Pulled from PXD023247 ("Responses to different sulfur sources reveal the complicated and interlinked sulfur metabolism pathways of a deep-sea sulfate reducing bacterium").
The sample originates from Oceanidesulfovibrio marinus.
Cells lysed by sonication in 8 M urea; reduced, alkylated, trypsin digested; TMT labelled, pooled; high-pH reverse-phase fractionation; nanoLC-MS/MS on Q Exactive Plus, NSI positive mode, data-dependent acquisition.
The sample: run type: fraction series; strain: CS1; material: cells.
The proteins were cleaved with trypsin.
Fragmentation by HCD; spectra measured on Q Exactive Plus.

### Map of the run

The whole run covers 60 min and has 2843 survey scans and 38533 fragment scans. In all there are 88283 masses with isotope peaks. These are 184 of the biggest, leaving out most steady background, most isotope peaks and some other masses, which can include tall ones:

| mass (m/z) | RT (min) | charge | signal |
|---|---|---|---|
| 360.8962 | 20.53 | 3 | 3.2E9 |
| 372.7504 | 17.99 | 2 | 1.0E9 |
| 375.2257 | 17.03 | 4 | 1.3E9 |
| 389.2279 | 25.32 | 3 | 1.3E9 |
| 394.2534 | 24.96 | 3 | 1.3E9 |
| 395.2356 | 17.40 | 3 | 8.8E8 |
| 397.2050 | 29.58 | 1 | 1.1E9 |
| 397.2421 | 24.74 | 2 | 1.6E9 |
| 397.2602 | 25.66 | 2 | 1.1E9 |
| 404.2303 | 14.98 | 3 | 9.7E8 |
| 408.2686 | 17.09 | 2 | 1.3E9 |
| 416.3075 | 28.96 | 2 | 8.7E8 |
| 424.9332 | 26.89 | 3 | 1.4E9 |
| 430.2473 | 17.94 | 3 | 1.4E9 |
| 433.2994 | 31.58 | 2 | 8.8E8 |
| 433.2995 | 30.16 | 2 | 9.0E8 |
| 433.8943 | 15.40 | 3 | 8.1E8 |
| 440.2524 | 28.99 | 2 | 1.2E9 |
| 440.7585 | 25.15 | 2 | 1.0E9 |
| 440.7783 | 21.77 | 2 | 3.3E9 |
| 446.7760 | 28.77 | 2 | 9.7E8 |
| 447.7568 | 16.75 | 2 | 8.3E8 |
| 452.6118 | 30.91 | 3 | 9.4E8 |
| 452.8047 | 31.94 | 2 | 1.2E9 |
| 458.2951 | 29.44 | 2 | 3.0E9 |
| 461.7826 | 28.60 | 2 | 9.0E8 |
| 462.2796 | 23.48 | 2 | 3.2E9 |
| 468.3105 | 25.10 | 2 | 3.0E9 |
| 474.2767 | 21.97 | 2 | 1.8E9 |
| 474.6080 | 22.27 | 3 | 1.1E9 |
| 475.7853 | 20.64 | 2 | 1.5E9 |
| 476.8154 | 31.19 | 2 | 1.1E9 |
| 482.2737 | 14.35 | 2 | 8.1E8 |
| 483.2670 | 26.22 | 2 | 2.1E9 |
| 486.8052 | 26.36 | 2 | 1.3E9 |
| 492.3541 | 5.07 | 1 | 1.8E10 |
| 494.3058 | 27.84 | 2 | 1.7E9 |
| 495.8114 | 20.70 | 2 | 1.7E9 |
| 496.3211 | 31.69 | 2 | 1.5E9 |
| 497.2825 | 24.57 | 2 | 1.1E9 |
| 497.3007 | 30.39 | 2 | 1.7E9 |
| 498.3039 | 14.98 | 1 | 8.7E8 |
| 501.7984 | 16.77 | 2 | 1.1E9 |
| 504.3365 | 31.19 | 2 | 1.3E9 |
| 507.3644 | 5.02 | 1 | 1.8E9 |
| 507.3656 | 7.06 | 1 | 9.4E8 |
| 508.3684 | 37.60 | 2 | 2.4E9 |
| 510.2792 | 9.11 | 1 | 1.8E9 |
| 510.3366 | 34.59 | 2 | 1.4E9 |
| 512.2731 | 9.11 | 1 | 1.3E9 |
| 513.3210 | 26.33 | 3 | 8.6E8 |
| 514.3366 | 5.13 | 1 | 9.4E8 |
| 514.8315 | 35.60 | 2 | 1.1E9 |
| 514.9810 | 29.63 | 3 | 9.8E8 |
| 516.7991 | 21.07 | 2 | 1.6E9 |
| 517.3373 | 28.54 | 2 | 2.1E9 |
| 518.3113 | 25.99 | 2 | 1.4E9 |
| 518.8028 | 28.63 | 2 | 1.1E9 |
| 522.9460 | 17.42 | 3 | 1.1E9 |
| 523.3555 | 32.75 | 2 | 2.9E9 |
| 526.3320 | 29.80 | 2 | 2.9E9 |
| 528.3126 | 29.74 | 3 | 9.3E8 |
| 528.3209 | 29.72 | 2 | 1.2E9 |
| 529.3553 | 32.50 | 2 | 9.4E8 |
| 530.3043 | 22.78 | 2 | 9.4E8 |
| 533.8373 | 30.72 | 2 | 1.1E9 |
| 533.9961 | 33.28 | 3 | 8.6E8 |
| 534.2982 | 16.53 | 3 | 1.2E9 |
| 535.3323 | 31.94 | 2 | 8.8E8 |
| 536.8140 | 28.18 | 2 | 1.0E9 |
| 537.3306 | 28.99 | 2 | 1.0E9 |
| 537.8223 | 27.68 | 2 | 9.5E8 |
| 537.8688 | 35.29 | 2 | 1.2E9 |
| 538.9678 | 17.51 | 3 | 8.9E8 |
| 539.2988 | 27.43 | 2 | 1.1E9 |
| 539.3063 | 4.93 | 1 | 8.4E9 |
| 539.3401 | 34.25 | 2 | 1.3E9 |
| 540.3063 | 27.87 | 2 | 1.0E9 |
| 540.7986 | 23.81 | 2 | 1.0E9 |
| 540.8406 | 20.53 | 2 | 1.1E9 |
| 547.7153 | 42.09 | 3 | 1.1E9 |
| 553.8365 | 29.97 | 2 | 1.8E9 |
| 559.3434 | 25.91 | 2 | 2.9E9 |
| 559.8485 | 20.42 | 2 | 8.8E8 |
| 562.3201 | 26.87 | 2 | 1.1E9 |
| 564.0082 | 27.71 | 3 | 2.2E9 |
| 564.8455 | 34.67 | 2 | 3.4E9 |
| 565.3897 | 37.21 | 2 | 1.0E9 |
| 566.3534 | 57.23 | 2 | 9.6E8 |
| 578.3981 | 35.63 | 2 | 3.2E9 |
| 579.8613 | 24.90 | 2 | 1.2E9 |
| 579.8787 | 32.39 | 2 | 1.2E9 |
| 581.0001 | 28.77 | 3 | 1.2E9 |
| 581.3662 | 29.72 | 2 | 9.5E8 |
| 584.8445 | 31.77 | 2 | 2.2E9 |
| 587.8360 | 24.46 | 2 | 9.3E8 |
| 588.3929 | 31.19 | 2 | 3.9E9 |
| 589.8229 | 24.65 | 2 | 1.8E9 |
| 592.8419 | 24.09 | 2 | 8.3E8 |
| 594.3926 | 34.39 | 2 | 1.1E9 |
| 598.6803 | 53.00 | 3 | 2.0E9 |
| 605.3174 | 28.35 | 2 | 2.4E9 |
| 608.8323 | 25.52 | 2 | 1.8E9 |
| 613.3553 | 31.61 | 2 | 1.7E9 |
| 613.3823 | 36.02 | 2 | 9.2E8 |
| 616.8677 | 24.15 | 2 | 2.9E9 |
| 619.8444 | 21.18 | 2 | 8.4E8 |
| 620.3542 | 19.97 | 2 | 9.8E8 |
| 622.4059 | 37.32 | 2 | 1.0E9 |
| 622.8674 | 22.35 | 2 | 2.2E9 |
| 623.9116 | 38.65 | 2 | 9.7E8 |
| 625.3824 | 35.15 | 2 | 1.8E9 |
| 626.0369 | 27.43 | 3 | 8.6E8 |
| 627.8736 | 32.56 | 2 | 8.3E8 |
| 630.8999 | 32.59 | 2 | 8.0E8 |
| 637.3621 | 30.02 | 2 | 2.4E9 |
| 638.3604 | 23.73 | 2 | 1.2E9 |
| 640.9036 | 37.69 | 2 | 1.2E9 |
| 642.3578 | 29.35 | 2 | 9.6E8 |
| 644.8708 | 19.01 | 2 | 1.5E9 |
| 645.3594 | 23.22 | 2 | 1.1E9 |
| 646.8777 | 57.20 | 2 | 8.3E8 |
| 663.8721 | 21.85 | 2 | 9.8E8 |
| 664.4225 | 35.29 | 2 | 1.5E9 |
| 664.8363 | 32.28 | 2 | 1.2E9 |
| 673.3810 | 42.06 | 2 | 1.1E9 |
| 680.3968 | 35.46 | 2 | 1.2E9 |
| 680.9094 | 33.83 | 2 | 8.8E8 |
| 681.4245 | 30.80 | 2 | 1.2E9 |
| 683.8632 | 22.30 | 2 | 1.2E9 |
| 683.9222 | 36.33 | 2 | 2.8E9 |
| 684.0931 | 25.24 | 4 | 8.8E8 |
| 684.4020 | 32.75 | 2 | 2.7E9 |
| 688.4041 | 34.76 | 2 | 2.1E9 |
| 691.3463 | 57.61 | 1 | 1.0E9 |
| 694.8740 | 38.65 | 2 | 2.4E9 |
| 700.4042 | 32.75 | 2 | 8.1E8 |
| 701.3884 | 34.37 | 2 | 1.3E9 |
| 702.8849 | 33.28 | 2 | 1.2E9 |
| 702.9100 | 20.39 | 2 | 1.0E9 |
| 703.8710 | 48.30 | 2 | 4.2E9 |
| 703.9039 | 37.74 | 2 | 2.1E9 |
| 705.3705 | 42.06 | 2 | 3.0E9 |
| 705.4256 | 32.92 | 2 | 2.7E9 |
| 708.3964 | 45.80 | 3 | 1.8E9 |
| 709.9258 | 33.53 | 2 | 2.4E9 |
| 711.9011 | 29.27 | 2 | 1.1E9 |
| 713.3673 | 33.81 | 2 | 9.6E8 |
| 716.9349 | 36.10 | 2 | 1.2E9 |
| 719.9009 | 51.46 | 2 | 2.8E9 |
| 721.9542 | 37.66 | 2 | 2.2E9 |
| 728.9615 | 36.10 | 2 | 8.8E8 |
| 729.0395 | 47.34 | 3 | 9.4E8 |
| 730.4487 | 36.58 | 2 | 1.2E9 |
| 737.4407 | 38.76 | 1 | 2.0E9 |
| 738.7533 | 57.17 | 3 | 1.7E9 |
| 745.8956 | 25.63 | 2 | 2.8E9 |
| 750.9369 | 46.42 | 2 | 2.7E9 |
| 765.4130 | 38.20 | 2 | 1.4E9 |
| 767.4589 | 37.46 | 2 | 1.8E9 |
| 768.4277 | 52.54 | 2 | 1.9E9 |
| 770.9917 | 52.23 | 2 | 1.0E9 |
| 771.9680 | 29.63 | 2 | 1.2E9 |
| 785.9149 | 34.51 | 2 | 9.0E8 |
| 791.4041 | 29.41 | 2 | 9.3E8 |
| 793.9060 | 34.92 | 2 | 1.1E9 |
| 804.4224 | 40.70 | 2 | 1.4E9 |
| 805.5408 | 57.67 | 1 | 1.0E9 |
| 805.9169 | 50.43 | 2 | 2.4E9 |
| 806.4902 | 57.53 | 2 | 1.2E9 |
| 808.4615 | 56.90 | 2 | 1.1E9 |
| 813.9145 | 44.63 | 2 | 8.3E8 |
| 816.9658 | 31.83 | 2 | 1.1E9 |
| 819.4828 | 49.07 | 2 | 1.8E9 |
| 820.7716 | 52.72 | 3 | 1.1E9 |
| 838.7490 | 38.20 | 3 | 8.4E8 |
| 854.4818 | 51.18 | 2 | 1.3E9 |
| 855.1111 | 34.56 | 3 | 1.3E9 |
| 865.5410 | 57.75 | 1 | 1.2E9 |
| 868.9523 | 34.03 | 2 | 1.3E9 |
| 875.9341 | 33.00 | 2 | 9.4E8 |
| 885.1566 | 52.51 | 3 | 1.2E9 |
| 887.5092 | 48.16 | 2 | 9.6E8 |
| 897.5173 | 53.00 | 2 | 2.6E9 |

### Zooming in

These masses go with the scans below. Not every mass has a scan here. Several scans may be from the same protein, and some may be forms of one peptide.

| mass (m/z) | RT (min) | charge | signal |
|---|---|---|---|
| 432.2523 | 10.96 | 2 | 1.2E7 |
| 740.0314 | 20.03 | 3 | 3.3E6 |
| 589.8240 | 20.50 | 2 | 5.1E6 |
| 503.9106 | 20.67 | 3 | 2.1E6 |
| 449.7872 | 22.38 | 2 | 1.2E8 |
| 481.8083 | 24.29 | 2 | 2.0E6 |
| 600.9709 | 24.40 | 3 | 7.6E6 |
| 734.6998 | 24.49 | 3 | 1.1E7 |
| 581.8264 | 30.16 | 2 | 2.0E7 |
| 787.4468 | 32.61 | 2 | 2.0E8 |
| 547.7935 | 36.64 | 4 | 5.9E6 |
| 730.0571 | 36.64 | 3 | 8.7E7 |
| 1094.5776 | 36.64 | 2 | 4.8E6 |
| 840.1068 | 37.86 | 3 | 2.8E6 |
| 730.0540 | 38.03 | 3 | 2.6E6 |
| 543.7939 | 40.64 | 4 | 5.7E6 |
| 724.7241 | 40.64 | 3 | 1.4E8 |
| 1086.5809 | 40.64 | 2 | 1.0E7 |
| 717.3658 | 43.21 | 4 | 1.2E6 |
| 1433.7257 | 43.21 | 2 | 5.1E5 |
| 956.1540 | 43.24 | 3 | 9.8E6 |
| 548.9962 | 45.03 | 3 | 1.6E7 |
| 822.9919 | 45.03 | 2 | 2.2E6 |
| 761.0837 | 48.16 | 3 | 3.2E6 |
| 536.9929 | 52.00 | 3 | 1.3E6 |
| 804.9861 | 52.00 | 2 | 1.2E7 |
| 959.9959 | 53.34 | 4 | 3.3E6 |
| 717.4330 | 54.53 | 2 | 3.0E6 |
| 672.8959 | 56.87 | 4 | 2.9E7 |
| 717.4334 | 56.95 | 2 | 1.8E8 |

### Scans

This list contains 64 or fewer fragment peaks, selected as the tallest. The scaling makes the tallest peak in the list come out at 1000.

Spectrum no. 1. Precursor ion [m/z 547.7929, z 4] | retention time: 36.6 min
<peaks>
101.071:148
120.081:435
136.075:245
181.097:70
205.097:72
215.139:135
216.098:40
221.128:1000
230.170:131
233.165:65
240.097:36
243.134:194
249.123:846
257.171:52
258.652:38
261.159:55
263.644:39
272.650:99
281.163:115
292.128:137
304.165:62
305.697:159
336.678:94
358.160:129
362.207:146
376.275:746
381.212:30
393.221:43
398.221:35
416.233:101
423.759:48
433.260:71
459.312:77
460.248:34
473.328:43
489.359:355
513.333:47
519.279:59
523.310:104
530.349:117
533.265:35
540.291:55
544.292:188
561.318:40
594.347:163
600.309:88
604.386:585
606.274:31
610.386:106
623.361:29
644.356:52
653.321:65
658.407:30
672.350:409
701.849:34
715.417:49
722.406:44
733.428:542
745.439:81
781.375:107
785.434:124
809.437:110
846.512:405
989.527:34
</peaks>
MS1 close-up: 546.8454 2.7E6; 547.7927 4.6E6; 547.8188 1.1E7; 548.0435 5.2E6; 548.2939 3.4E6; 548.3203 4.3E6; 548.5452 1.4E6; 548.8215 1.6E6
Peak annotations:
ion	m/z
y(1)	376.275
y(2)	523.310
y(3)	594.347
y(4)	722.406
y(5)	809.437
b(2)	416.233
b(3)	544.292
b(4)	672.350
b(5)	785.434
b(7)	989.527
y(2)-64	459.312
y(3)-64	530.349
y(4)-64	658.407
y(5)-64	745.439
y(6)-18^2+	460.248
b(2)-18	398.221
a(4)	644.356
internal-FGV	304.165
imm Q	101.071
imm F	120.081
imm Y	136.075
tag ion	230.170
Candidates, best first: {"[TMT6plex]-GEQQLFGVYQSQAM[Oxidation]K[TMT6plex]": "99%"}
Source protein: Uncharacterized protein (E8L03_18210, A0ABX6NL32)

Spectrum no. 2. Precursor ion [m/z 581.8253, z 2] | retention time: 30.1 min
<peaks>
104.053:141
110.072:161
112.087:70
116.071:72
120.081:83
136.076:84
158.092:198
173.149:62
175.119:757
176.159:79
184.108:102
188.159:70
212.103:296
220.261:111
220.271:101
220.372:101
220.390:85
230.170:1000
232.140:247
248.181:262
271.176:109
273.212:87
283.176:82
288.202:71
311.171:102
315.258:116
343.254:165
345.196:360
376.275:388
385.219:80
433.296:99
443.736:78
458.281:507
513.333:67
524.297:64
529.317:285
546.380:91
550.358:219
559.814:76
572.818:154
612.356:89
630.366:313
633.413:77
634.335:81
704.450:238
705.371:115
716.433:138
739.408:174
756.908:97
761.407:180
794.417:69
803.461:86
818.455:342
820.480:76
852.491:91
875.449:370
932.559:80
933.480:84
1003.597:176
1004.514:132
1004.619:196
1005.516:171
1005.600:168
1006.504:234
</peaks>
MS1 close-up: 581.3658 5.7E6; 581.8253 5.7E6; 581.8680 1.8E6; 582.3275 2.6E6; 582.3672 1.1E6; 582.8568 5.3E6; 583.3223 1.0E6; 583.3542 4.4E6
Peak annotations:
ion	m/z
y(1)	175.119
y(2)	288.202
y(5)	634.335
y(6)	705.371
y(7)	818.455
b(1)	345.196
b(2)	458.281
b(3)	529.317
b(4)	630.366
b(5)	761.407
b(6)	875.449
y(1)-17	158.092
y(2)-17	271.176
y(3)-17	385.219
b(4)-18	612.356
precursor-18^2+	572.818
imm M	104.053
imm R-17	112.087
tag ion	230.170
Candidates, best first: {"[TMT6plex]-DLATMNLR": "99%"}
Source protein: N-acetylneuraminate synthase (DQK91_17495, A0A6P1ZDG4)

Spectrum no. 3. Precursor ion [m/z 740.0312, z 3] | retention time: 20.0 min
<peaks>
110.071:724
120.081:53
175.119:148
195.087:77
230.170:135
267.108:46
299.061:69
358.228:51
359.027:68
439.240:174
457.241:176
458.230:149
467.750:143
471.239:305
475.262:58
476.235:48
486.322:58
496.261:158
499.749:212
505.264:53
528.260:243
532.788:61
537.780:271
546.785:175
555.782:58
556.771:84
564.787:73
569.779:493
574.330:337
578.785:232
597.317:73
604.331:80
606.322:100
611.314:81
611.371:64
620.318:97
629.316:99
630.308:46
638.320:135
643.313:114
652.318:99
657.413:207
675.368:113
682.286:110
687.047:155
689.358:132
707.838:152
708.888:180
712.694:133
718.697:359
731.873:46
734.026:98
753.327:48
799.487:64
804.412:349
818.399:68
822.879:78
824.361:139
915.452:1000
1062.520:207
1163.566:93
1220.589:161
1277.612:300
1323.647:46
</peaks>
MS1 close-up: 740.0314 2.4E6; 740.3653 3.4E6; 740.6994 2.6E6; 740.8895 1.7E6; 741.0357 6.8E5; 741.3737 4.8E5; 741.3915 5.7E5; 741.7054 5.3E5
Peak annotations:
ion	m/z
y(1)	175.119
y(4)	475.262
y(5)	574.330
y(6)	689.358
y(7)	818.399
y(8)	915.452
y(8)^2+	458.230
y(9)	1062.520
y(10)	1163.566
y(11)	1220.589
y(12)	1277.612
y(13)^2+	707.838
b(1)	358.228
b(2)	505.264
b(3)	604.331
b(4)	675.368
b(5)	804.412
b(6)^2+	471.239
b(7)^2+	499.749
b(8)^2+	528.260
b(9)^2+	578.785
b(10)^2+	652.318
b(13)^2+	822.879
y(12)-18^2+	630.308
b(4)-64	611.371
b(9)-18^2+	569.779
b(10)-18^2+	643.313
precursor-64^3+	718.697
precursor-18^3+	734.026
internal-HG	195.087
internal-EH	267.108
imm H	110.071
imm F	120.081
tag ion	230.170
Candidates, best first: {"[TMT6plex]-QM[Oxidation]VAEHGGTFPEDVQTAR": "99%"}
Source protein: Adenine DNA glycosylase (mutY, A0ABX6NHL4)

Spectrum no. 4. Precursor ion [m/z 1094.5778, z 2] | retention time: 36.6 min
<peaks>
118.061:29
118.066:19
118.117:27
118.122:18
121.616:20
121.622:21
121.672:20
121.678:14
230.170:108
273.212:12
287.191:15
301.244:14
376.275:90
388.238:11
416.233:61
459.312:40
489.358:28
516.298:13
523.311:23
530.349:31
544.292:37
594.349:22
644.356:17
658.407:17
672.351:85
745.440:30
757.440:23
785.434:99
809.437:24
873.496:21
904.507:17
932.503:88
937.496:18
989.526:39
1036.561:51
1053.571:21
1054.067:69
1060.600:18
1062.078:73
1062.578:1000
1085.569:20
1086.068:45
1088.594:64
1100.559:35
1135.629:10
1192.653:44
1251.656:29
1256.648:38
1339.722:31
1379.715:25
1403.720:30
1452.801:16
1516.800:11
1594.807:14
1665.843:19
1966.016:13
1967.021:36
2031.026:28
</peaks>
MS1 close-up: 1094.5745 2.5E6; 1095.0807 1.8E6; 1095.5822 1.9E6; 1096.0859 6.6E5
Same neutral mass as scan 1, at another charge and at about the same time. Recurring here: that scan's b(3), b(4), b(5), b(7), y(1), y(2), y(3) and y(5).
Peak annotations:
ion	m/z
y(1)	376.275
y(2)	523.311
y(3)	594.349
y(5)	809.437
y(6)	937.496
y(7)	1100.559
y(9)	1256.648
y(10)	1403.720
y(11)	1516.800
b(1)	287.191
b(2)	416.233
b(3)	544.292
b(4)	672.351
b(5)	785.434
b(6)	932.503
b(7)	989.526
b(8)	1088.594
b(9)	1251.656
b(10)	1379.715
b(12)	1594.807
b(13)	1665.843
y(2)-64	459.312
y(3)-64	530.349
y(4)-64	658.407
y(5)-64	745.440
y(6)-64	873.496
y(7)-64	1036.561
y(8)-64	1135.629
y(9)-64	1192.653
y(10)-64	1339.722
y(11)-64	1452.801
a(2)	388.238
a(3)	516.298
a(4)	644.356
a(5)	757.440
a(6)	904.507
a(8)	1060.600
precursor-64^2+	1062.578
precursor-18^2+	1085.569
precursor-17^2+	1086.068
tag ion	230.170
Candidates, best first: {"[TMT6plex]-GEQQLFGVYQSQAM[Oxidation]K[TMT6plex]": "99%"}
Source protein: Uncharacterized protein (E8L03_18210, A0ABX6NL32)

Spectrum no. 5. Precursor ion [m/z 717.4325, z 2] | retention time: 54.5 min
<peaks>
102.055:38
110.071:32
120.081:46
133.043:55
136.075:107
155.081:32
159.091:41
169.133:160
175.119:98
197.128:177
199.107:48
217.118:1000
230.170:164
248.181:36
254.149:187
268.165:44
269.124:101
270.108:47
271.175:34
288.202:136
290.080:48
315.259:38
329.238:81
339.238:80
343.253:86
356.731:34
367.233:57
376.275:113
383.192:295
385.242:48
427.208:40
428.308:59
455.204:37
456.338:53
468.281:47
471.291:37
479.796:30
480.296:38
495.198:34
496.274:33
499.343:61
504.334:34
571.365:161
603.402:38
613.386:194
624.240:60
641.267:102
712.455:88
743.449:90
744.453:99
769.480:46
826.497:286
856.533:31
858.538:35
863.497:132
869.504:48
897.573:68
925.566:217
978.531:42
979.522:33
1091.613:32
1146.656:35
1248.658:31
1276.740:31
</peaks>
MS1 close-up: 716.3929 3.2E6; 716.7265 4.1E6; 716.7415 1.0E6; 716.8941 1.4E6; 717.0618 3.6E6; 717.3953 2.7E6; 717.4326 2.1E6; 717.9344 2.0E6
Peak annotations:
ion	m/z
y(1)	175.119
y(2)	288.202
y(7)	863.497
y(8)	978.531
y(9)	1091.613
b(1)	343.253
b(2)	456.338
b(3)	571.365
b(8)	1146.656
y(2)-17	271.175
a(1)	315.259
imm E	102.055
imm Y	136.075
tag ion	230.170
Candidates, best first: {"[TMT6plex]-LIDGILYELR": "99%"}
Source protein: DUF1844 domain-containing protein (DQK91_03335, A0A6P1ZJ41)

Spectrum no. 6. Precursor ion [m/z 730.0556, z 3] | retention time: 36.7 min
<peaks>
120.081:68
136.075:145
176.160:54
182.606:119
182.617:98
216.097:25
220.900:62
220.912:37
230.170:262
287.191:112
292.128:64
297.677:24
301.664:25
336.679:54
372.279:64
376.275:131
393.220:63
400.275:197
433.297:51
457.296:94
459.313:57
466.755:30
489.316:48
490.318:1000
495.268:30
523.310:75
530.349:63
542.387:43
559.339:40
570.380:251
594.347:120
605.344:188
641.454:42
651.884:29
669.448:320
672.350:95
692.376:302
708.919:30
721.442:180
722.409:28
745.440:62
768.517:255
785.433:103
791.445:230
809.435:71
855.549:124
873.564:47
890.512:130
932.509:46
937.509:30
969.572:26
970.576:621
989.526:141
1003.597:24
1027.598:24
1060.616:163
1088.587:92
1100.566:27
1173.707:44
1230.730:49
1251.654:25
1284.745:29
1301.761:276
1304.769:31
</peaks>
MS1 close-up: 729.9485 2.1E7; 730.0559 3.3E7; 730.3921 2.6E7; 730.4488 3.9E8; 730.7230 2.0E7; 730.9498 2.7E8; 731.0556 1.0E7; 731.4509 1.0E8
Same neutral mass as scan 1, at another charge and at about the same time. Recurring here: that scan's b(4), b(5), b(7), y(1), y(2), y(3), y(4) and y(5).
Peak annotations:
ion	m/z
y(1)	376.275
y(2)	523.310
y(3)	594.347
y(3)^2+	297.677
y(4)	722.409
y(5)	809.435
y(7)	1100.566
b(1)	287.191
b(4)	672.350
b(5)	785.433
b(6)	932.509
b(7)	989.526
b(8)	1088.587
b(9)	1251.654
y(2)-64	459.313
y(3)-64	530.349
y(5)-64	745.440
imm F	120.081
imm Y	136.075
tag ion	230.170
Candidates, best first: {"[TMT6plex]-GEQQLFGVYQSQAM[Oxidation]K[TMT6plex]": "99%"}
Source protein: Uncharacterized protein (E8L03_18210, A0ABX6NL32)

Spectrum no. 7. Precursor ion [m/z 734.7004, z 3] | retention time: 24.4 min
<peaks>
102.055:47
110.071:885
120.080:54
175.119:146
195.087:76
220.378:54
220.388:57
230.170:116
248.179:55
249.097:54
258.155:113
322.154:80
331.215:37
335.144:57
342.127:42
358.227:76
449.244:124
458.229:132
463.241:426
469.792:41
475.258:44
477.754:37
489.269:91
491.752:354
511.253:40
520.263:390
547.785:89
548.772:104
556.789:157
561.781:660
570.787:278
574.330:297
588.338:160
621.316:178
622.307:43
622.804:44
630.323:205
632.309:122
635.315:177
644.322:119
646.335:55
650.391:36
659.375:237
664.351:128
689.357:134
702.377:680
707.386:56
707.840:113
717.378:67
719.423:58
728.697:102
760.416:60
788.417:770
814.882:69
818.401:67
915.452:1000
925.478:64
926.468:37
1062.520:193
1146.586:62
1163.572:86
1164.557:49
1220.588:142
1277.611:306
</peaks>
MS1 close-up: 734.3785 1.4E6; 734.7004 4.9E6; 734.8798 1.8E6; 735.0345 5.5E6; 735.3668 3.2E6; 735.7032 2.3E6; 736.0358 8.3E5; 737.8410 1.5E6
Compared with scan 3, this peptide measures about 15.99 Da lighter. The peaks in common include that scan's y(7), y(8), y(8)^2+, y(9), y(10), y(11), y(12) and y(13)^2+. Moved by the same mass, divided by the ion's charge: scan 3's b(2) to 489.269, b(3) to 588.338, b(4) to 659.375, b(5) to 788.417, b(6)^2+ to 463.241.
Peak annotations:
ion	m/z
y(1)	175.119
y(4)	475.258
y(5)	574.330
y(6)	689.357
y(7)	818.401
y(8)	915.452
y(8)^2+	458.229
y(9)	1062.520
y(10)	1163.572
y(11)	1220.588
y(12)	1277.611
y(13)^2+	707.840
b(1)	358.227
b(2)	489.269
b(3)	588.338
b(4)	659.375
b(5)	788.417
b(6)	925.478
b(6)^2+	463.241
b(7)^2+	491.752
b(8)^2+	520.263
b(9)^2+	570.787
b(10)^2+	644.322
b(13)^2+	814.882
b(8)-18^2+	511.253
b(9)-18^2+	561.781
b(10)-18^2+	635.315
precursor-18^3+	728.697
internal-HG	195.087
internal-PED	342.127
imm E	102.055
imm H	110.071
imm F	120.080
tag ion	230.170
Candidates, best first: {"[TMT6plex]-QMVAEHGGTFPEDVQTAR": "99%"}
Source protein: Adenine DNA glycosylase (mutY, A0ABX6NHL4)

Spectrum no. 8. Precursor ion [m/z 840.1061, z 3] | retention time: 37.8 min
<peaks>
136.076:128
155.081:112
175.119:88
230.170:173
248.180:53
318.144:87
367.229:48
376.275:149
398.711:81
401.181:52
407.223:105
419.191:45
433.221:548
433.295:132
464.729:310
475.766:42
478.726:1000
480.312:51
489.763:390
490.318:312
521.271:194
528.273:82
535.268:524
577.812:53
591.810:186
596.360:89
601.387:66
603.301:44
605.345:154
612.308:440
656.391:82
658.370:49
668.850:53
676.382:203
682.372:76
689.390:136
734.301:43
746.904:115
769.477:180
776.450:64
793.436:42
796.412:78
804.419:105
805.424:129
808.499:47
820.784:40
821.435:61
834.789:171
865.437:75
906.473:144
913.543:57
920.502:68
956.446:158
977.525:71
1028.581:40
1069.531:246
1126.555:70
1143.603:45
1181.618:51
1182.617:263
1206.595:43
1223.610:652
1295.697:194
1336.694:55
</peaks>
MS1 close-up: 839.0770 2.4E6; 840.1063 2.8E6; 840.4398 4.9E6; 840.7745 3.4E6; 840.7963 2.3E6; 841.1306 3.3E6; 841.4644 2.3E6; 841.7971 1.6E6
Peak annotations:
ion	m/z
y(1)	376.275
y(2)	490.318
y(3)	605.345
y(4)	676.382
y(5)	805.424
y(6)	906.473
y(8)	1126.555
y(9)	1223.610
y(9)^2+	612.308
y(10)	1336.694
y(10)^2+	668.850
b(1)	367.229
b(2)	480.312
b(4)	682.372
b(5)	796.412
b(5)^2+	398.711
b(6)	956.446
b(6)^2+	478.726
b(7)	1069.531
b(7)^2+	535.268
b(8)	1182.617
b(8)^2+	591.810
b(9)	1295.697
y(4)-18	658.370
y(9)-18^2+	603.301
internal-PG	155.081
internal-PGY	318.144
internal-PGYT	419.191
imm Y	136.076
tag ion	230.170
Candidates, best first: {"[TMT6plex]-HLSDNC[Carbamidomethyl]IIIPGYTEADNK[TMT6plex]": "99%"}
Source protein: Uncharacterized protein (E8L03_18210, A0ABX6NL32)

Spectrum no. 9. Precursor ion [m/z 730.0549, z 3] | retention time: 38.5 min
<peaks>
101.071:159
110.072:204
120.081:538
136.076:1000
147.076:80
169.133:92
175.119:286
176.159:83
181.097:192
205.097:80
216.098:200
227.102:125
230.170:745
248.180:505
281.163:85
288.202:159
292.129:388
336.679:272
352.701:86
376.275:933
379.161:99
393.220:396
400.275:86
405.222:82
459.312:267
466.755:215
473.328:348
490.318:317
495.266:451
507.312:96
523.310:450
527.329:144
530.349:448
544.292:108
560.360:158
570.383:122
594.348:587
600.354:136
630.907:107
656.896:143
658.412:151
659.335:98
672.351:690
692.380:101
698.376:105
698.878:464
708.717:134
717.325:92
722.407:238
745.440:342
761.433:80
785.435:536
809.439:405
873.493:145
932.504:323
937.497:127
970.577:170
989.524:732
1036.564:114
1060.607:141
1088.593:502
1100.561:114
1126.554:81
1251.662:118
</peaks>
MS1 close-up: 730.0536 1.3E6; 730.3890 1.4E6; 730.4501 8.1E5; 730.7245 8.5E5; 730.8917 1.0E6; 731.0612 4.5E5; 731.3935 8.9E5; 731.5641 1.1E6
Same neutral mass as scan 1, in a different charge state, but 2 min later. Shared peaks include scan 1's b(4), b(5), b(7), y(1), y(2), y(3), y(4) and y(5).
Peak annotations:
ion	m/z
y(1)	376.275
y(2)	523.310
y(3)	594.348
y(4)	722.407
y(5)	809.439
y(5)^2+	405.222
y(6)	937.497
y(7)	1100.561
b(3)	544.292
b(4)	672.351
b(5)	785.435
b(6)	932.504
b(7)	989.524
b(8)	1088.593
b(9)	1251.662
y(2)-64	459.312
y(3)-64	530.349
y(4)-64	658.412
y(5)-64	745.440
y(6)-64	873.493
y(7)-64	1036.564
precursor-64^3+	708.717
internal-FG	205.097
internal-QS	216.098
internal-YQ	292.129
internal-YQS	379.161
imm Q	101.071
imm F	120.081
imm Y	136.076
tag ion	230.170
Candidates, best first: {"[TMT6plex]-GEQQLFGVYQSQAM[Oxidation]K[TMT6plex]": "99%"}
Source protein: Uncharacterized protein (E8L03_18210, A0ABX6NL32)

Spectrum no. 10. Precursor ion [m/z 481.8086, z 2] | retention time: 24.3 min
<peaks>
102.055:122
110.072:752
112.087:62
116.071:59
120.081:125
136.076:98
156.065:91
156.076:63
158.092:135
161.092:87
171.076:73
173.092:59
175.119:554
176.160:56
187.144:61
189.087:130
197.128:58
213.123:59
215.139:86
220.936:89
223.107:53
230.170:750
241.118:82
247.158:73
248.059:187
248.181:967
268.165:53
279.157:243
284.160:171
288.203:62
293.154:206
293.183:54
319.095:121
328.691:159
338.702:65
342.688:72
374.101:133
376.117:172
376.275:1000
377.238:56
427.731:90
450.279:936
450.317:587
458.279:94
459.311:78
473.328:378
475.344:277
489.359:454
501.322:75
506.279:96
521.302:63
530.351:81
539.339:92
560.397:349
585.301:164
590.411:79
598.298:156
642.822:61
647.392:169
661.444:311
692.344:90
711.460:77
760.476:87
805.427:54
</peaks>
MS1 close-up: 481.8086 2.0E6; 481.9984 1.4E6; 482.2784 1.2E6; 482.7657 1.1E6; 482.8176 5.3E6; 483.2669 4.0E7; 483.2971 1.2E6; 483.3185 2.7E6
Peak annotations:
ion	m/z
y(1)	376.275
y(2)	489.359
y(3)	560.397
y(4)	661.444
b(2)	189.087
b(2)-18	171.076
b(3)-18	284.160
a(2)	161.092
tag ion	230.170
Candidates, best first: {"TSLTALK[TMT6plex]": "99%"}
Source protein: 3-hydroxyacyl-[acyl-carrier-protein] dehydratase FabZ (fabZ, A0A6P1ZAL8)

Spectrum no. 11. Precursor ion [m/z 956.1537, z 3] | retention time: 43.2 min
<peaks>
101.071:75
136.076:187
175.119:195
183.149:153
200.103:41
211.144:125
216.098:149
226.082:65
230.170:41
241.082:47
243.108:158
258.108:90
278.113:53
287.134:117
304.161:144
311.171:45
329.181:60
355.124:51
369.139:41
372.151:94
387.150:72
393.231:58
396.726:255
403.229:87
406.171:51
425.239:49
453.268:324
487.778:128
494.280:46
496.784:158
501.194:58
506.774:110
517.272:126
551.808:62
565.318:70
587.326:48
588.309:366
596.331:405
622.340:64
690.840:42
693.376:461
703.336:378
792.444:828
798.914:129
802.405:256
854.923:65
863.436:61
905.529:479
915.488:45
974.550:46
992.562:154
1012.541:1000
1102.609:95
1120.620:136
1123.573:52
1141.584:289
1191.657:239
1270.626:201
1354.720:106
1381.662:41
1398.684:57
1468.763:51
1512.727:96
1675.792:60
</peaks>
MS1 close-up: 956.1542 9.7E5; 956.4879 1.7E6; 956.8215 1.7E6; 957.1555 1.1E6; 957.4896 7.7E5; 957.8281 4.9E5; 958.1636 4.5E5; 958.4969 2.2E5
Peak annotations:
ion	m/z
y(1)	175.119
y(2)	304.161
y(3)	403.229
y(4)	517.272
y(5)	588.309
y(6)	703.336
y(7)	802.405
y(8)	915.488
y(9)	1012.541
y(9)^2+	506.774
y(10)	1141.584
y(11)	1270.626
y(12)	1398.684
y(13)	1512.727
y(14)	1675.792
b(1)	393.231
b(2)	494.280
b(3)	565.318
b(4)	622.340
b(5)	693.376
b(6)	792.444
b(7)	905.529
b(8)	992.562
b(9)	1120.620
b(10)	1191.657
b(11)	1354.720
b(12)	1468.763
y(2)-17	287.134
y(10)-18	1123.573
y(12)-17	1381.662
y(12)-18^2+	690.840
b(8)-18	974.550
b(9)-18	1102.609
internal-PI-28	183.149
internal-QA	200.103
internal-PI	211.144
internal-SQ	216.098
internal-NQ	243.108
internal-QE	258.108
internal-YN	278.113
internal-LSQ-18	311.171
internal-LSQ	329.181
internal-QEE-18	369.139
internal-NQE	372.151
internal-QEE	387.150
internal-YNQ	406.171
internal-PIVD	425.239
internal-NQEE	501.194
imm Q	101.071
imm Y	136.076
tag ion	230.170
Candidates, best first: {"[TMT6plex]-YTAGAVLSQAYNQEEPIVDANVER": "99%"}
Source protein: Adenine DNA glycosylase (mutY, A0ABX6NHL4)

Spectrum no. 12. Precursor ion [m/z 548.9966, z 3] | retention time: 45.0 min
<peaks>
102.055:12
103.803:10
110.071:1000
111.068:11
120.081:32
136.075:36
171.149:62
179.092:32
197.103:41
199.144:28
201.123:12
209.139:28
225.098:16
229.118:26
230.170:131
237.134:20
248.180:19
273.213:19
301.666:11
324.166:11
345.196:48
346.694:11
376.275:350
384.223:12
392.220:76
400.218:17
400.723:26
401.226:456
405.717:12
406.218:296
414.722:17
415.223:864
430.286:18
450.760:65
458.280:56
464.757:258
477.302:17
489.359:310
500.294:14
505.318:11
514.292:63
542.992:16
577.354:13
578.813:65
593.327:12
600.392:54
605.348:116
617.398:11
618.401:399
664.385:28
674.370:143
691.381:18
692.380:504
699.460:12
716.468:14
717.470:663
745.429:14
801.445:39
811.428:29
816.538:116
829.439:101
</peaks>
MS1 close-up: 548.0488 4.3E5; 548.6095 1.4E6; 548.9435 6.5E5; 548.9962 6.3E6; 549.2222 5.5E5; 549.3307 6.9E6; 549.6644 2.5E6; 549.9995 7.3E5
Peak annotations:
ion	m/z
y(1)	376.275
y(2)	489.359
y(3)	618.401
y(4)	717.470
y(5)	816.538
y(6)^2+	477.302
b(1)	345.196
b(2)	458.280
b(3)	605.348
b(4)	692.380
b(5)	829.439
b(5)^2+	415.223
b(6)^2+	464.757
b(7)^2+	514.292
b(8)^2+	578.813
y(3)-18	600.392
y(4)-18	699.460
b(4)-18	674.370
b(5)-18	811.428
b(5)-18^2+	406.218
a(2)	430.286
a(3)	577.354
a(4)	664.385
a(5)	801.445
precursor-18^3+	542.992
internal-VV-28	171.149
internal-SH-28	197.103
internal-VV	199.144
internal-VE-28	201.123
internal-HV-28	209.139
internal-SH	225.098
internal-VE	229.118
internal-HV	237.134
internal-SHV	324.166
imm E	102.055
imm H	110.071
imm F	120.081
tag ion	230.170
Candidates, best first: {"[TMT6plex]-DIFSHVVELK[TMT6plex]": "99%"}
Source protein: ABC transporter ATP-binding protein (livF, A0A6P1ZLG7)

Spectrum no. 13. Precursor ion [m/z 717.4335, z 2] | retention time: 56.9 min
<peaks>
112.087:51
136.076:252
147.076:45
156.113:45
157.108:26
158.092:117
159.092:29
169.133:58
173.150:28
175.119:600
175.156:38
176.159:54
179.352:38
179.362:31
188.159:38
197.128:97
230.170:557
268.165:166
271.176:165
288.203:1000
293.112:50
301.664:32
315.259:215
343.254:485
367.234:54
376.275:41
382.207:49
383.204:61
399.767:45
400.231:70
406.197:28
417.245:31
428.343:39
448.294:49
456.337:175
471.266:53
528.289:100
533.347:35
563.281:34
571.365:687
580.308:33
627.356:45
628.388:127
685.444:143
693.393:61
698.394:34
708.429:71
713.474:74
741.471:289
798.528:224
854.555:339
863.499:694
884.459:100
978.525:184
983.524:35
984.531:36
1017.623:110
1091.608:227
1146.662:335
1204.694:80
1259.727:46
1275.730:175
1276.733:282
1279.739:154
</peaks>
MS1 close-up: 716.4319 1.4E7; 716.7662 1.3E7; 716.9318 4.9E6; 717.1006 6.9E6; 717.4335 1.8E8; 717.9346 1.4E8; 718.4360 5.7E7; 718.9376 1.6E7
The same precursor as scan 5, but 2 min later. Recurring here: that scan's b(2), b(3), b(8), y(1), y(2), y(7), y(8) and y(9).
Peak annotations:
ion	m/z
y(1)	175.119
y(2)	288.203
y(3)	417.245
y(4)	580.308
y(5)	693.393
y(7)	863.499
y(8)	978.525
y(9)	1091.608
b(1)	343.254
b(2)	456.337
b(3)	571.365
b(4)	628.388
b(5)	741.471
b(6)	854.555
b(7)	1017.623
b(8)	1146.662
y(1)-18	157.108
y(1)-17	158.092
y(2)-17	271.176
y(4)-17	563.281
a(1)	315.259
a(2)	428.343
a(5)	713.474
precursor-18^2+	708.429
internal-YE	293.112
internal-LYE	406.197
imm R-17	112.087
imm Y	136.076
tag ion	230.170
Candidates, best first: {"[TMT6plex]-LIDGILYELR": "99%"}
Source protein: DUF1844 domain-containing protein (DQK91_03335, A0A6P1ZJ41)

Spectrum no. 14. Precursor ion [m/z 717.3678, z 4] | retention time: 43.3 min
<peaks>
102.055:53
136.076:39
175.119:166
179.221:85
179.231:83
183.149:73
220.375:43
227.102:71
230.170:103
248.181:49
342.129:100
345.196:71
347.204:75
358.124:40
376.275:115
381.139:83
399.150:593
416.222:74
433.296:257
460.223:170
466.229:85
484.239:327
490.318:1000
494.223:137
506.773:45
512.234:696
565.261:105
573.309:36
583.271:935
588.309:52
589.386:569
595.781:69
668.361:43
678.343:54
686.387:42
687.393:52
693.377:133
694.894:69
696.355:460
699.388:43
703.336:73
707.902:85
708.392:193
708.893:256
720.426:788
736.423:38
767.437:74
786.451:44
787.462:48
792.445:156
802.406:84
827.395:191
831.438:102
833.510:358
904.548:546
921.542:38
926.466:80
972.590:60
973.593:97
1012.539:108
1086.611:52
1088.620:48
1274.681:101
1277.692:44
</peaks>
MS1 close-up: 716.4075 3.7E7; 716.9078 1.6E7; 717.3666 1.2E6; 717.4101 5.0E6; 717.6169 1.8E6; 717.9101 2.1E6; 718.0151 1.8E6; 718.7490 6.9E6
Same neutral mass as scan 11, at another charge and at about the same time. Recurring here: scan 11's b(5), b(6), y(1), y(5), y(6), y(7), y(9) and y(9)^2+.
Peak annotations:
ion	m/z
y(1)	175.119
y(5)	588.309
y(6)	703.336
y(7)	802.406
y(9)	1012.539
y(9)^2+	506.773
b(5)	693.377
b(6)	792.445
imm E	102.055
imm Y	136.076
tag ion	230.170
Candidates, best first: {"[TMT6plex]-YTAGAVLSQAYNQEEPIVDANVER": "90%"}
Source protein: Adenine DNA glycosylase (mutY, A0ABX6NHL4)
Likely interfering peptide: [TMT6plex]-DDILVGLETAR/2 at m/z 715.91, with y(3) 347.204, b(2) 460.223, b(3) 573.309, b(4) 686.387, y(10) 1086.611

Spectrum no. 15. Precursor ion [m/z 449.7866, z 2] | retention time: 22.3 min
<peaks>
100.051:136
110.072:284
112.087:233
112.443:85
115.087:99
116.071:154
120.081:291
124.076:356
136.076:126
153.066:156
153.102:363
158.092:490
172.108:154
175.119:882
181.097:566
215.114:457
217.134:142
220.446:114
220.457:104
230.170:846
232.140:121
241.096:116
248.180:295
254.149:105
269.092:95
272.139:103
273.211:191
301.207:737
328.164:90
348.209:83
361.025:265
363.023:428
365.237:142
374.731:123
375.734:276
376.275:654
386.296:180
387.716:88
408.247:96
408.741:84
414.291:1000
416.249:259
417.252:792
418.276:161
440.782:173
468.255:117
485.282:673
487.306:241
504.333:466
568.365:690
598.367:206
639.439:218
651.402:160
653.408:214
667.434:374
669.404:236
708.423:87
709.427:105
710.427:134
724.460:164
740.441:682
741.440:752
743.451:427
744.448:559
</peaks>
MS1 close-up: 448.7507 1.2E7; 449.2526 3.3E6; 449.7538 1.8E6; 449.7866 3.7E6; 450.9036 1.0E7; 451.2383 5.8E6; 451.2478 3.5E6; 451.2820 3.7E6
Peak annotations:
ion	m/z
y(1)	175.119
y(2)	232.140
y(5)	485.282
y(6)	598.367
b(1)	301.207
b(2)	414.291
b(4)	568.365
b(5)	667.434
b(6)	724.460
y(1)-17	158.092
y(2)-17	215.114
y(5)-17	468.255
a(1)	273.211
a(2)	386.296
a(5)	639.439
precursor-18^2+	440.782
internal-PGV	254.149
imm R-17	112.087
tag ion	230.170
Candidates, best first: {"[TMT6plex]-ALPGVGR": "95%"}
Source protein: Adenine DNA glycosylase (mutY, A0ABX6NHL4)

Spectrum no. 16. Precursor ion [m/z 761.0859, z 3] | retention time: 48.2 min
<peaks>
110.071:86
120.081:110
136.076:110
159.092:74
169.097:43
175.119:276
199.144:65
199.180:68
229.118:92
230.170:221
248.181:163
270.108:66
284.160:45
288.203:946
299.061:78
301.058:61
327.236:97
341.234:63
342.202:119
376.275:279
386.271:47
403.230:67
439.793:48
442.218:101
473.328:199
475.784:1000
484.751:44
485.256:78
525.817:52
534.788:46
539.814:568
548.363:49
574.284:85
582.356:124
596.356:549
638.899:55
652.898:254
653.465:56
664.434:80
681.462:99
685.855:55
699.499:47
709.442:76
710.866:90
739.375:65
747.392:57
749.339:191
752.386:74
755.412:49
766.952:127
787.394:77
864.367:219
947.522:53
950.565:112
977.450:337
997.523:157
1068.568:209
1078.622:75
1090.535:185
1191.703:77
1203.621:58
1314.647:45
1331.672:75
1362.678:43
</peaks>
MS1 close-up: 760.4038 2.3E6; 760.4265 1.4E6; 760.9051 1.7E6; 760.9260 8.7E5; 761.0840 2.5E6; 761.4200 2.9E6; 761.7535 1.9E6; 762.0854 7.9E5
Peak annotations:
ion	m/z
y(1)	175.119
y(2)	288.203
y(3)	403.230
y(5)	749.339
y(6)	864.367
y(7)	977.450
y(8)	1090.535
y(9)	1203.621
y(10)	1331.672
b(1)	386.271
b(4)	681.462
b(4)^2+	341.234
b(7)	950.565
b(7)^2+	475.784
b(8)	1078.622
b(8)^2+	539.814
b(9)	1191.703
b(9)^2+	596.356
b(10)^2+	652.898
b(11)^2+	709.442
b(12)^2+	766.952
b(15)^2+	997.523
y(10)-17	1314.647
b(4)-17	664.434
a(4)	653.465
precursor-17^3+	755.412
internal-VV	199.144
internal-LN[Deamidated]	229.118
internal-PGD	270.108
internal-ILN[Deamidated]	342.202
imm W	159.092
tag ion	230.170
Candidates, best first: {"[TMT6plex]-RPVVPGDQLILN[Deamidated]C[Carbamidomethyl]WDIR": "99%"}
Source protein: 3-hydroxyacyl-[acyl-carrier-protein] dehydratase FabZ (fabZ, A0A6P1ZAL8)

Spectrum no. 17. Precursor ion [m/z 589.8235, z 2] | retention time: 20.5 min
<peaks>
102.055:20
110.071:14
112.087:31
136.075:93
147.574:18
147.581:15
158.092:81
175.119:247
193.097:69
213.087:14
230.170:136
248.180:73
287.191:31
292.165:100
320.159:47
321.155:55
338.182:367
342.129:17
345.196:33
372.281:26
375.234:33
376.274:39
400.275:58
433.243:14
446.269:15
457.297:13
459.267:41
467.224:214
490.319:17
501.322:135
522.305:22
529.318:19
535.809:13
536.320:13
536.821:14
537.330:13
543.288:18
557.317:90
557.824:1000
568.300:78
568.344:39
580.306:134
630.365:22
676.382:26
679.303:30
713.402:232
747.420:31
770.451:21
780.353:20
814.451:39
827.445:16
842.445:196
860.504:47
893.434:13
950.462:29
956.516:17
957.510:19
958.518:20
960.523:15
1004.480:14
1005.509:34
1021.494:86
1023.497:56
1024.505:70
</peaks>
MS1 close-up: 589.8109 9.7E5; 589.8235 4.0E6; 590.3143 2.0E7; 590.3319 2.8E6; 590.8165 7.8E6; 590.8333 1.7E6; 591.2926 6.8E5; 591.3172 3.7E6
Compared with scan 2, the neutral mass is about 16.00 Da heavier. Shared peaks include scan 2's b(1), b(3), b(4) and y(1).
Peak annotations:
ion	m/z
y(1)	175.119
b(1)	345.196
b(3)	529.318
b(4)	630.365
y(1)-17	158.092
y(7)-64	770.451
b(5)-64	713.402
b(6)-64	827.445
a(3)	501.322
precursor-64^2+	557.824
imm R-17	112.087
tag ion	230.170
Candidates, best first: {"[TMT6plex]-DLATM[Oxidation]NLR": "90%"}
Source protein: N-acetylneuraminate synthase (DQK91_17495, A0A6P1ZDG4)

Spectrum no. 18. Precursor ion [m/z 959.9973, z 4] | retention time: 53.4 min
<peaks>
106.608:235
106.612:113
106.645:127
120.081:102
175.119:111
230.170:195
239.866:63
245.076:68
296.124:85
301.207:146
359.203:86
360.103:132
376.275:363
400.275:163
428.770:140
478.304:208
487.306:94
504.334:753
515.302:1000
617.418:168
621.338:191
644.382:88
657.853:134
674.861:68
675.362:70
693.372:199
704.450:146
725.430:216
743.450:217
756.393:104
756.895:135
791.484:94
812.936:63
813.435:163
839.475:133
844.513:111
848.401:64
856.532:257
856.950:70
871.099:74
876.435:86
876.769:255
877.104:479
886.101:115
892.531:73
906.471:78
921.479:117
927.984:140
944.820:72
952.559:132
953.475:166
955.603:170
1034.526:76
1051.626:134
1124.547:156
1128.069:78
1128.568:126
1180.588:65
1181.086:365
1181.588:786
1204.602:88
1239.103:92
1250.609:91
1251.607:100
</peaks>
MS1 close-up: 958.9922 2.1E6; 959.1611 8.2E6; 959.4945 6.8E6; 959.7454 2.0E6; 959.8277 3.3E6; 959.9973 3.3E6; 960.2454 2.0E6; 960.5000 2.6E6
Peak annotations:
ion	m/z
y(1)	376.275
y(2)	504.334
y(3)	617.418
y(4)	704.450
y(5)	791.484
y(6)	892.531
y(14)^2+	906.471
b(4)	644.382
b(5)	743.450
b(6)	856.532
b(7)	955.603
y(2)-17	487.306
internal-DDE	360.103
imm F	120.081
tag ion	230.170
Candidates, best first: {"[TMT6plex]-VVTDVLVDDEAFSEIYPHQAEDIETSSIQK[TMT6plex] at M+1": "90%"}
Source protein: Uncharacterized protein (DQK91_04530, A0A6P1ZNF8)

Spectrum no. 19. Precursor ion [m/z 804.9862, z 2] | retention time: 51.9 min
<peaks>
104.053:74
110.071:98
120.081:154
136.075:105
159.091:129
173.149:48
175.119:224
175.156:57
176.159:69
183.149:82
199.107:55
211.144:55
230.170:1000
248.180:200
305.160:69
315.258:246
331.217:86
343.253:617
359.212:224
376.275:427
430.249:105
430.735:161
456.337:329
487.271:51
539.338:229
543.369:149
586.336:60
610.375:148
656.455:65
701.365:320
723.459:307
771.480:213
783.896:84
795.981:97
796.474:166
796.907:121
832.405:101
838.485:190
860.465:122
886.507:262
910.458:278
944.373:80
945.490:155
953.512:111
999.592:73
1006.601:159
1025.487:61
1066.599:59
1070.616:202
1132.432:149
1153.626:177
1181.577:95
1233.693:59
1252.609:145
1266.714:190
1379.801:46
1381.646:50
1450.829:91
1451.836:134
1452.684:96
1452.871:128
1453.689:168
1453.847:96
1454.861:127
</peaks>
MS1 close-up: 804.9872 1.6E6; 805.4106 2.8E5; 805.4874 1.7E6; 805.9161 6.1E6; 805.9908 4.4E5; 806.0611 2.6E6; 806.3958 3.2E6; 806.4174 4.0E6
Peak annotations:
ion	m/z
y(1)	376.275
y(2)	539.338
y(3)	610.375
y(4)	723.459
y(5)	838.485
y(6)	953.512
y(7)	1066.599
y(8)	1153.626
y(9)	1266.714
b(1)	343.253
b(2)	456.337
b(3)	543.369
b(4)	656.455
b(5)	771.480
b(6)	886.507
b(7)	999.592
b(9)	1233.693
a(1)	315.258
precursor-18^2+	795.981
precursor-17^2+	796.474
imm Y	136.075
tag ion	230.170
Candidates, best first: {"[TMT6plex]-IISLDDLAYK[TMT6plex]": "99%"}
Source protein: N-acetylneuraminate synthase (DQK91_17495, A0A6P1ZDG4)

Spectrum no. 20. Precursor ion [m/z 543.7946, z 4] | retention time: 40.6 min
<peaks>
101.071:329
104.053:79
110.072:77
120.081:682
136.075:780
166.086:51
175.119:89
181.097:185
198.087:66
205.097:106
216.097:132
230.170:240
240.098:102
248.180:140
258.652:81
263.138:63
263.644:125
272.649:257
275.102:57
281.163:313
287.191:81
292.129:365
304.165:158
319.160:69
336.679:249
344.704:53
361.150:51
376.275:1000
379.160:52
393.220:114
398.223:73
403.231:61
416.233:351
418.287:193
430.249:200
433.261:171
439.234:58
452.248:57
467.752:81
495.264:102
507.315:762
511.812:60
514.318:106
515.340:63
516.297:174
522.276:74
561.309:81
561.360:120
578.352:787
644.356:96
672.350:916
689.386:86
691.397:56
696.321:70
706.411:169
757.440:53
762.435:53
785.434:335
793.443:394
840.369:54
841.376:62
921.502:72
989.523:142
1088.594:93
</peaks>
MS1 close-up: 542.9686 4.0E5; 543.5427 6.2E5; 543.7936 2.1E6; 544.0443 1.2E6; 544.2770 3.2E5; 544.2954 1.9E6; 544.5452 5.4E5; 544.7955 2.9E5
Against scan 4, this peptide measures about 15.99 Da lighter. Shared peaks include scan 4's b(1), b(2), b(4), b(5), b(7), b(8) and y(1). Shifted by that mass: that scan's y(2) to 507.315, y(3) to 578.352, y(5) to 793.443, y(6) to 921.502.
Peak annotations:
ion	m/z
y(1)	376.275
y(2)	507.315
y(3)	578.352
y(4)	706.411
y(5)	793.443
y(6)	921.502
b(1)	287.191
b(2)	416.233
b(4)	672.350
b(5)	785.434
b(7)	989.523
b(8)	1088.594
y(4)-17	689.386
y(6)-18^2+	452.248
b(2)-18	398.223
a(3)	516.297
a(4)	644.356
a(5)	757.440
internal-QS-18	198.087
internal-FG	205.097
internal-QS	216.097
internal-VY	263.138
internal-YQ	292.129
internal-FGV	304.165
internal-YQS-18	361.150
internal-YQS	379.160
imm Q	101.071
imm M	104.053
imm F	120.081
imm Y	136.075
tag ion	230.170
Candidates, best first: {"[TMT6plex]-GEQQLFGVYQSQAMK[TMT6plex]": "99%"}
Source protein: Uncharacterized protein (E8L03_18210, A0ABX6NL32)

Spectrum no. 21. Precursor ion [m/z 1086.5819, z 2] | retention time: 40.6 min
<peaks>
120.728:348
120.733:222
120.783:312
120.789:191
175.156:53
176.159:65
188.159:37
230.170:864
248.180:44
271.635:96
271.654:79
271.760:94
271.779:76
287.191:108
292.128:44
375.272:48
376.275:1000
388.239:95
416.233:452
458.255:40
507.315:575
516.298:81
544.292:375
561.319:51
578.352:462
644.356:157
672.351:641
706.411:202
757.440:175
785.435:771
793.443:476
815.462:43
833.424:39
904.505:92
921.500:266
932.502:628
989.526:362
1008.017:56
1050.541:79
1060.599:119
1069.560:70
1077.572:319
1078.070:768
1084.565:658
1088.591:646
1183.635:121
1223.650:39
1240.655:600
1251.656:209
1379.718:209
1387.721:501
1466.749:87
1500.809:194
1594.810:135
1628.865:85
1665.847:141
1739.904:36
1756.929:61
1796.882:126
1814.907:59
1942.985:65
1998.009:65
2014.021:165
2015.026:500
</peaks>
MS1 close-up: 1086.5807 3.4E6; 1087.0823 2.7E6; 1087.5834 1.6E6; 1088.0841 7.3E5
The same neutral mass as scan 20, in a different charge state and at about the same time. Shared peaks include scan 20's b(7), b(8), y(1), y(2), y(3), y(4), y(5) and y(6).
Peak annotations:
ion	m/z
y(1)	376.275
y(2)	507.315
y(3)	578.352
y(4)	706.411
y(5)	793.443
y(6)	921.500
y(7)	1084.565
y(8)	1183.635
y(9)	1240.655
y(10)	1387.721
y(11)	1500.809
y(12)	1628.865
y(13)	1756.929
b(1)	287.191
b(2)	416.233
b(3)	544.292
b(4)	672.351
b(5)	785.435
b(6)	932.502
b(7)	989.526
b(8)	1088.591
b(9)	1251.656
b(10)	1379.718
b(11)	1466.749
b(12)	1594.810
b(13)	1665.847
b(14)	1796.882
y(13)-17	1739.904
a(2)	388.239
a(3)	516.298
a(4)	644.356
a(5)	757.440
a(6)	904.505
a(8)	1060.599
precursor-18^2+	1077.572
precursor-17^2+	1078.070
internal-YQ	292.128
tag ion	230.170
Candidates, best first: {"[TMT6plex]-GEQQLFGVYQSQAMK[TMT6plex]": "99%"}
Source protein: Uncharacterized protein (E8L03_18210, A0ABX6NL32)

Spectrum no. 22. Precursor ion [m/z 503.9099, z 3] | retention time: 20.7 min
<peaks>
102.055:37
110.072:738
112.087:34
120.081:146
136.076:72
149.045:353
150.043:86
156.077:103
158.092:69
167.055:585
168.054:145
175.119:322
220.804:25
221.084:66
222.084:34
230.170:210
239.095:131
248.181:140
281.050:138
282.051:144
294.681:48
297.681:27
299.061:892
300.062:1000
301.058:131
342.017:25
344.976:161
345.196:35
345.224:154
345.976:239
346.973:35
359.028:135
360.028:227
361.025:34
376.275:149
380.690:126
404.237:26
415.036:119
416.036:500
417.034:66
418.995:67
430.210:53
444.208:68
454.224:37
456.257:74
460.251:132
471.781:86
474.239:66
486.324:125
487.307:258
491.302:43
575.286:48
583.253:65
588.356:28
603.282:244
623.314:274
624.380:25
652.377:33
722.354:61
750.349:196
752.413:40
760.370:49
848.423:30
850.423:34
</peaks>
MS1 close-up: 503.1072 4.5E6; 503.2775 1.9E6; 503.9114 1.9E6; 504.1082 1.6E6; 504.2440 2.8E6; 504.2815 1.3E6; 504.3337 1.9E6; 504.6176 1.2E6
Peak annotations:
ion	m/z
y(1)	175.119
y(3)	345.224
y(4)	460.251
y(5)	623.314
y(6)	760.370
y(6)^2+	380.690
y(7)^2+	454.224
b(1)	345.196
b(2)	474.239
b(3)	603.282
b(4)	750.349
b(5)^2+	444.208
b(7)^2+	583.253
y(1)-17	158.092
a(3)	575.286
a(4)	722.354
imm E	102.055
imm H	110.072
imm R-17	112.087
imm F	120.081
imm Y	136.076
tag ion	230.170
Candidates, best first: {"[TMT6plex]-DEEFHYDAVR": "99%"}
Source protein: Xanthine dehydrogenase family protein molybdopterin-binding subunit (E8L03_08220, A0ABX6NE80)

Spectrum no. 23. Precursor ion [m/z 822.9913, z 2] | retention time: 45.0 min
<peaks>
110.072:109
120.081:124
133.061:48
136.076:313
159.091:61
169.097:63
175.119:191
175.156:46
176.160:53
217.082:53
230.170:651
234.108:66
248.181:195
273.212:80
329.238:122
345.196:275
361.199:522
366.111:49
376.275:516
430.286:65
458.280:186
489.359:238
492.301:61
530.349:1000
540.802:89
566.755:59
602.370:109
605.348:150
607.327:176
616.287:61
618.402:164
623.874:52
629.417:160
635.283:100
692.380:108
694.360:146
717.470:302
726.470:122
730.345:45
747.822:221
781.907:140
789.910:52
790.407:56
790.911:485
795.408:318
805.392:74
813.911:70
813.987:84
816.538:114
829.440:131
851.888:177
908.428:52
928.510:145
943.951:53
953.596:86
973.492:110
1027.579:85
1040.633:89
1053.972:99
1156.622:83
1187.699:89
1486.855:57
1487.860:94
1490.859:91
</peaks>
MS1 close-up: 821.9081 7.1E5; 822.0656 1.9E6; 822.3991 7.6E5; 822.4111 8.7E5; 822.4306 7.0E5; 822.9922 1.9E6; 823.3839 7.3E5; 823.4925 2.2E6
The same neutral mass as scan 12, in a different charge state and at about the same time. The peaks in common include scan 12's b(3), b(4), b(5), y(1), y(2), y(3), y(4) and y(5).
Peak annotations:
ion	m/z
y(1)	376.275
y(2)	489.359
y(3)	618.402
y(4)	717.470
y(5)	816.538
y(6)	953.596
y(7)	1040.633
y(8)	1187.699
b(1)	345.196
b(2)	458.280
b(3)	605.348
b(4)	692.380
b(5)	829.440
b(6)	928.510
b(7)	1027.579
b(8)	1156.622
a(2)	430.286
precursor-18^2+	813.987
imm H	110.072
imm F	120.081
tag ion	230.170
Candidates, best first: {"[TMT6plex]-DIFSHVVELK[TMT6plex]": "99%"}
Source protein: ABC transporter ATP-binding protein (livF, A0A6P1ZLG7)

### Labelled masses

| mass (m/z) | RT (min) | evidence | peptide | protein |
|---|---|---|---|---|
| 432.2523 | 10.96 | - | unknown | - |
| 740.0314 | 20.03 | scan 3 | [TMT6plex]-QM[Oxidation]VAEHGGTFPEDVQTAR | mutY |
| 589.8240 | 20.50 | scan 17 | [TMT6plex]-DLATM[Oxidation]NLR | N-acetylneuraminate synthase (A0A6P1ZDG4) |
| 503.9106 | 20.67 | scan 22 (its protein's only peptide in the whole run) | [TMT6plex]-DEEFHYDAVR | Xanthine dehydrogenase family protein molybdopterin-binding subunit (A0ABX6NE80) (rests on one peptide) |
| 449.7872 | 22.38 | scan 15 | [TMT6plex]-ALPGVGR | mutY |
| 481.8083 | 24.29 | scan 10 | TSLTALK[TMT6plex] | fabZ |
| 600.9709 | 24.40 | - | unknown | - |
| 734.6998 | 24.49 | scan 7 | [TMT6plex]-QMVAEHGGTFPEDVQTAR | mutY |
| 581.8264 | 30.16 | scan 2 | [TMT6plex]-DLATMNLR | N-acetylneuraminate synthase (A0A6P1ZDG4) |
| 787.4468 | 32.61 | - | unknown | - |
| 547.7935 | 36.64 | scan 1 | [TMT6plex]-GEQQLFGVYQSQAM[Oxidation]K[TMT6plex] | Uncharacterized protein (A0ABX6NL32) |
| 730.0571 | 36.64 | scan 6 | [TMT6plex]-GEQQLFGVYQSQAM[Oxidation]K[TMT6plex] | Uncharacterized protein (A0ABX6NL32) |
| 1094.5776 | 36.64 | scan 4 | [TMT6plex]-GEQQLFGVYQSQAM[Oxidation]K[TMT6plex] | Uncharacterized protein (A0ABX6NL32) |
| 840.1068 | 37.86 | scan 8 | [TMT6plex]-HLSDNC[Carbamidomethyl]IIIPGYTEADNK[TMT6plex] | Uncharacterized protein (A0ABX6NL32) |
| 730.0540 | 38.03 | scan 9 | [TMT6plex]-GEQQLFGVYQSQAM[Oxidation]K[TMT6plex] | Uncharacterized protein (A0ABX6NL32) |
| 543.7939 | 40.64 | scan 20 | [TMT6plex]-GEQQLFGVYQSQAMK[TMT6plex] | Uncharacterized protein (A0ABX6NL32) |
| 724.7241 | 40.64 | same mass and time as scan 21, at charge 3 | [TMT6plex]-GEQQLFGVYQSQAMK[TMT6plex] | Uncharacterized protein (A0ABX6NL32) |
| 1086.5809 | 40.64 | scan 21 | [TMT6plex]-GEQQLFGVYQSQAMK[TMT6plex] | Uncharacterized protein (A0ABX6NL32) |
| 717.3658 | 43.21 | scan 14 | [TMT6plex]-YTAGAVLSQAYNQEEPIVDANVER | mutY |
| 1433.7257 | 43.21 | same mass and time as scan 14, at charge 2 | [TMT6plex]-YTAGAVLSQAYNQEEPIVDANVER | mutY |
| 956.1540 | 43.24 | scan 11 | [TMT6plex]-YTAGAVLSQAYNQEEPIVDANVER | mutY |
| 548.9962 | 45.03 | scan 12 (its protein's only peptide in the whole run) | [TMT6plex]-DIFSHVVELK[TMT6plex] | livF (rests on one peptide) |
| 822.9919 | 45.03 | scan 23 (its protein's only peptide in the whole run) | [TMT6plex]-DIFSHVVELK[TMT6plex] | livF (rests on one peptide) |
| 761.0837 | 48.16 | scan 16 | [TMT6plex]-RPVVPGDQLILN[Deamidated]C[Carbamidomethyl]WDIR | fabZ |
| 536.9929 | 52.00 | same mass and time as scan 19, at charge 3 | [TMT6plex]-IISLDDLAYK[TMT6plex] | N-acetylneuraminate synthase (A0A6P1ZDG4) |
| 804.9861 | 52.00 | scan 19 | [TMT6plex]-IISLDDLAYK[TMT6plex] | N-acetylneuraminate synthase (A0A6P1ZDG4) |
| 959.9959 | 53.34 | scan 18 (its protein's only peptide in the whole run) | [TMT6plex]-VVTDVLVDDEAFSEIYPHQAEDIETSSIQK[TMT6plex] at M+1 | Uncharacterized protein (A0A6P1ZNF8) (rests on one peptide) |
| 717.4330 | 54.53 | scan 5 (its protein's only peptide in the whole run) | [TMT6plex]-LIDGILYELR | DUF1844 domain-containing protein (A0A6P1ZJ41) (rests on one peptide) |
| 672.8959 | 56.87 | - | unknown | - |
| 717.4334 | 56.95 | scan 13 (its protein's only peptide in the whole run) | [TMT6plex]-LIDGILYELR | DUF1844 domain-containing protein (A0A6P1ZJ41) (rests on one peptide) |

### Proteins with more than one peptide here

- Scans 1, 4, 6, 8, 9, 20 and 21: 2 peptides of Uncharacterized protein (E8L03_18210, A0ABX6NL32). These scans cover residues 13-27 and 96-113 of its 144 residues.
- Scans 2, 17 and 19: 2 peptides of N-acetylneuraminate synthase (DQK91_17495, A0A6P1ZDG4). These scans cover residues 191-198 and 305-314 of its 356 residues.
- Scans 3, 7, 11, 14 and 15: 3 peptides of Adenine DNA glycosylase (mutY, A0ABX6NHL4). These scans cover residues 95-143 of its 366 residues.
- Scans 10 and 16: 2 peptides of 3-hydroxyacyl-[acyl-carrier-protein] dehydratase FabZ (fabZ, A0A6P1ZAL8). These scans cover residues 42-48 and 108-124 of its 158 residues.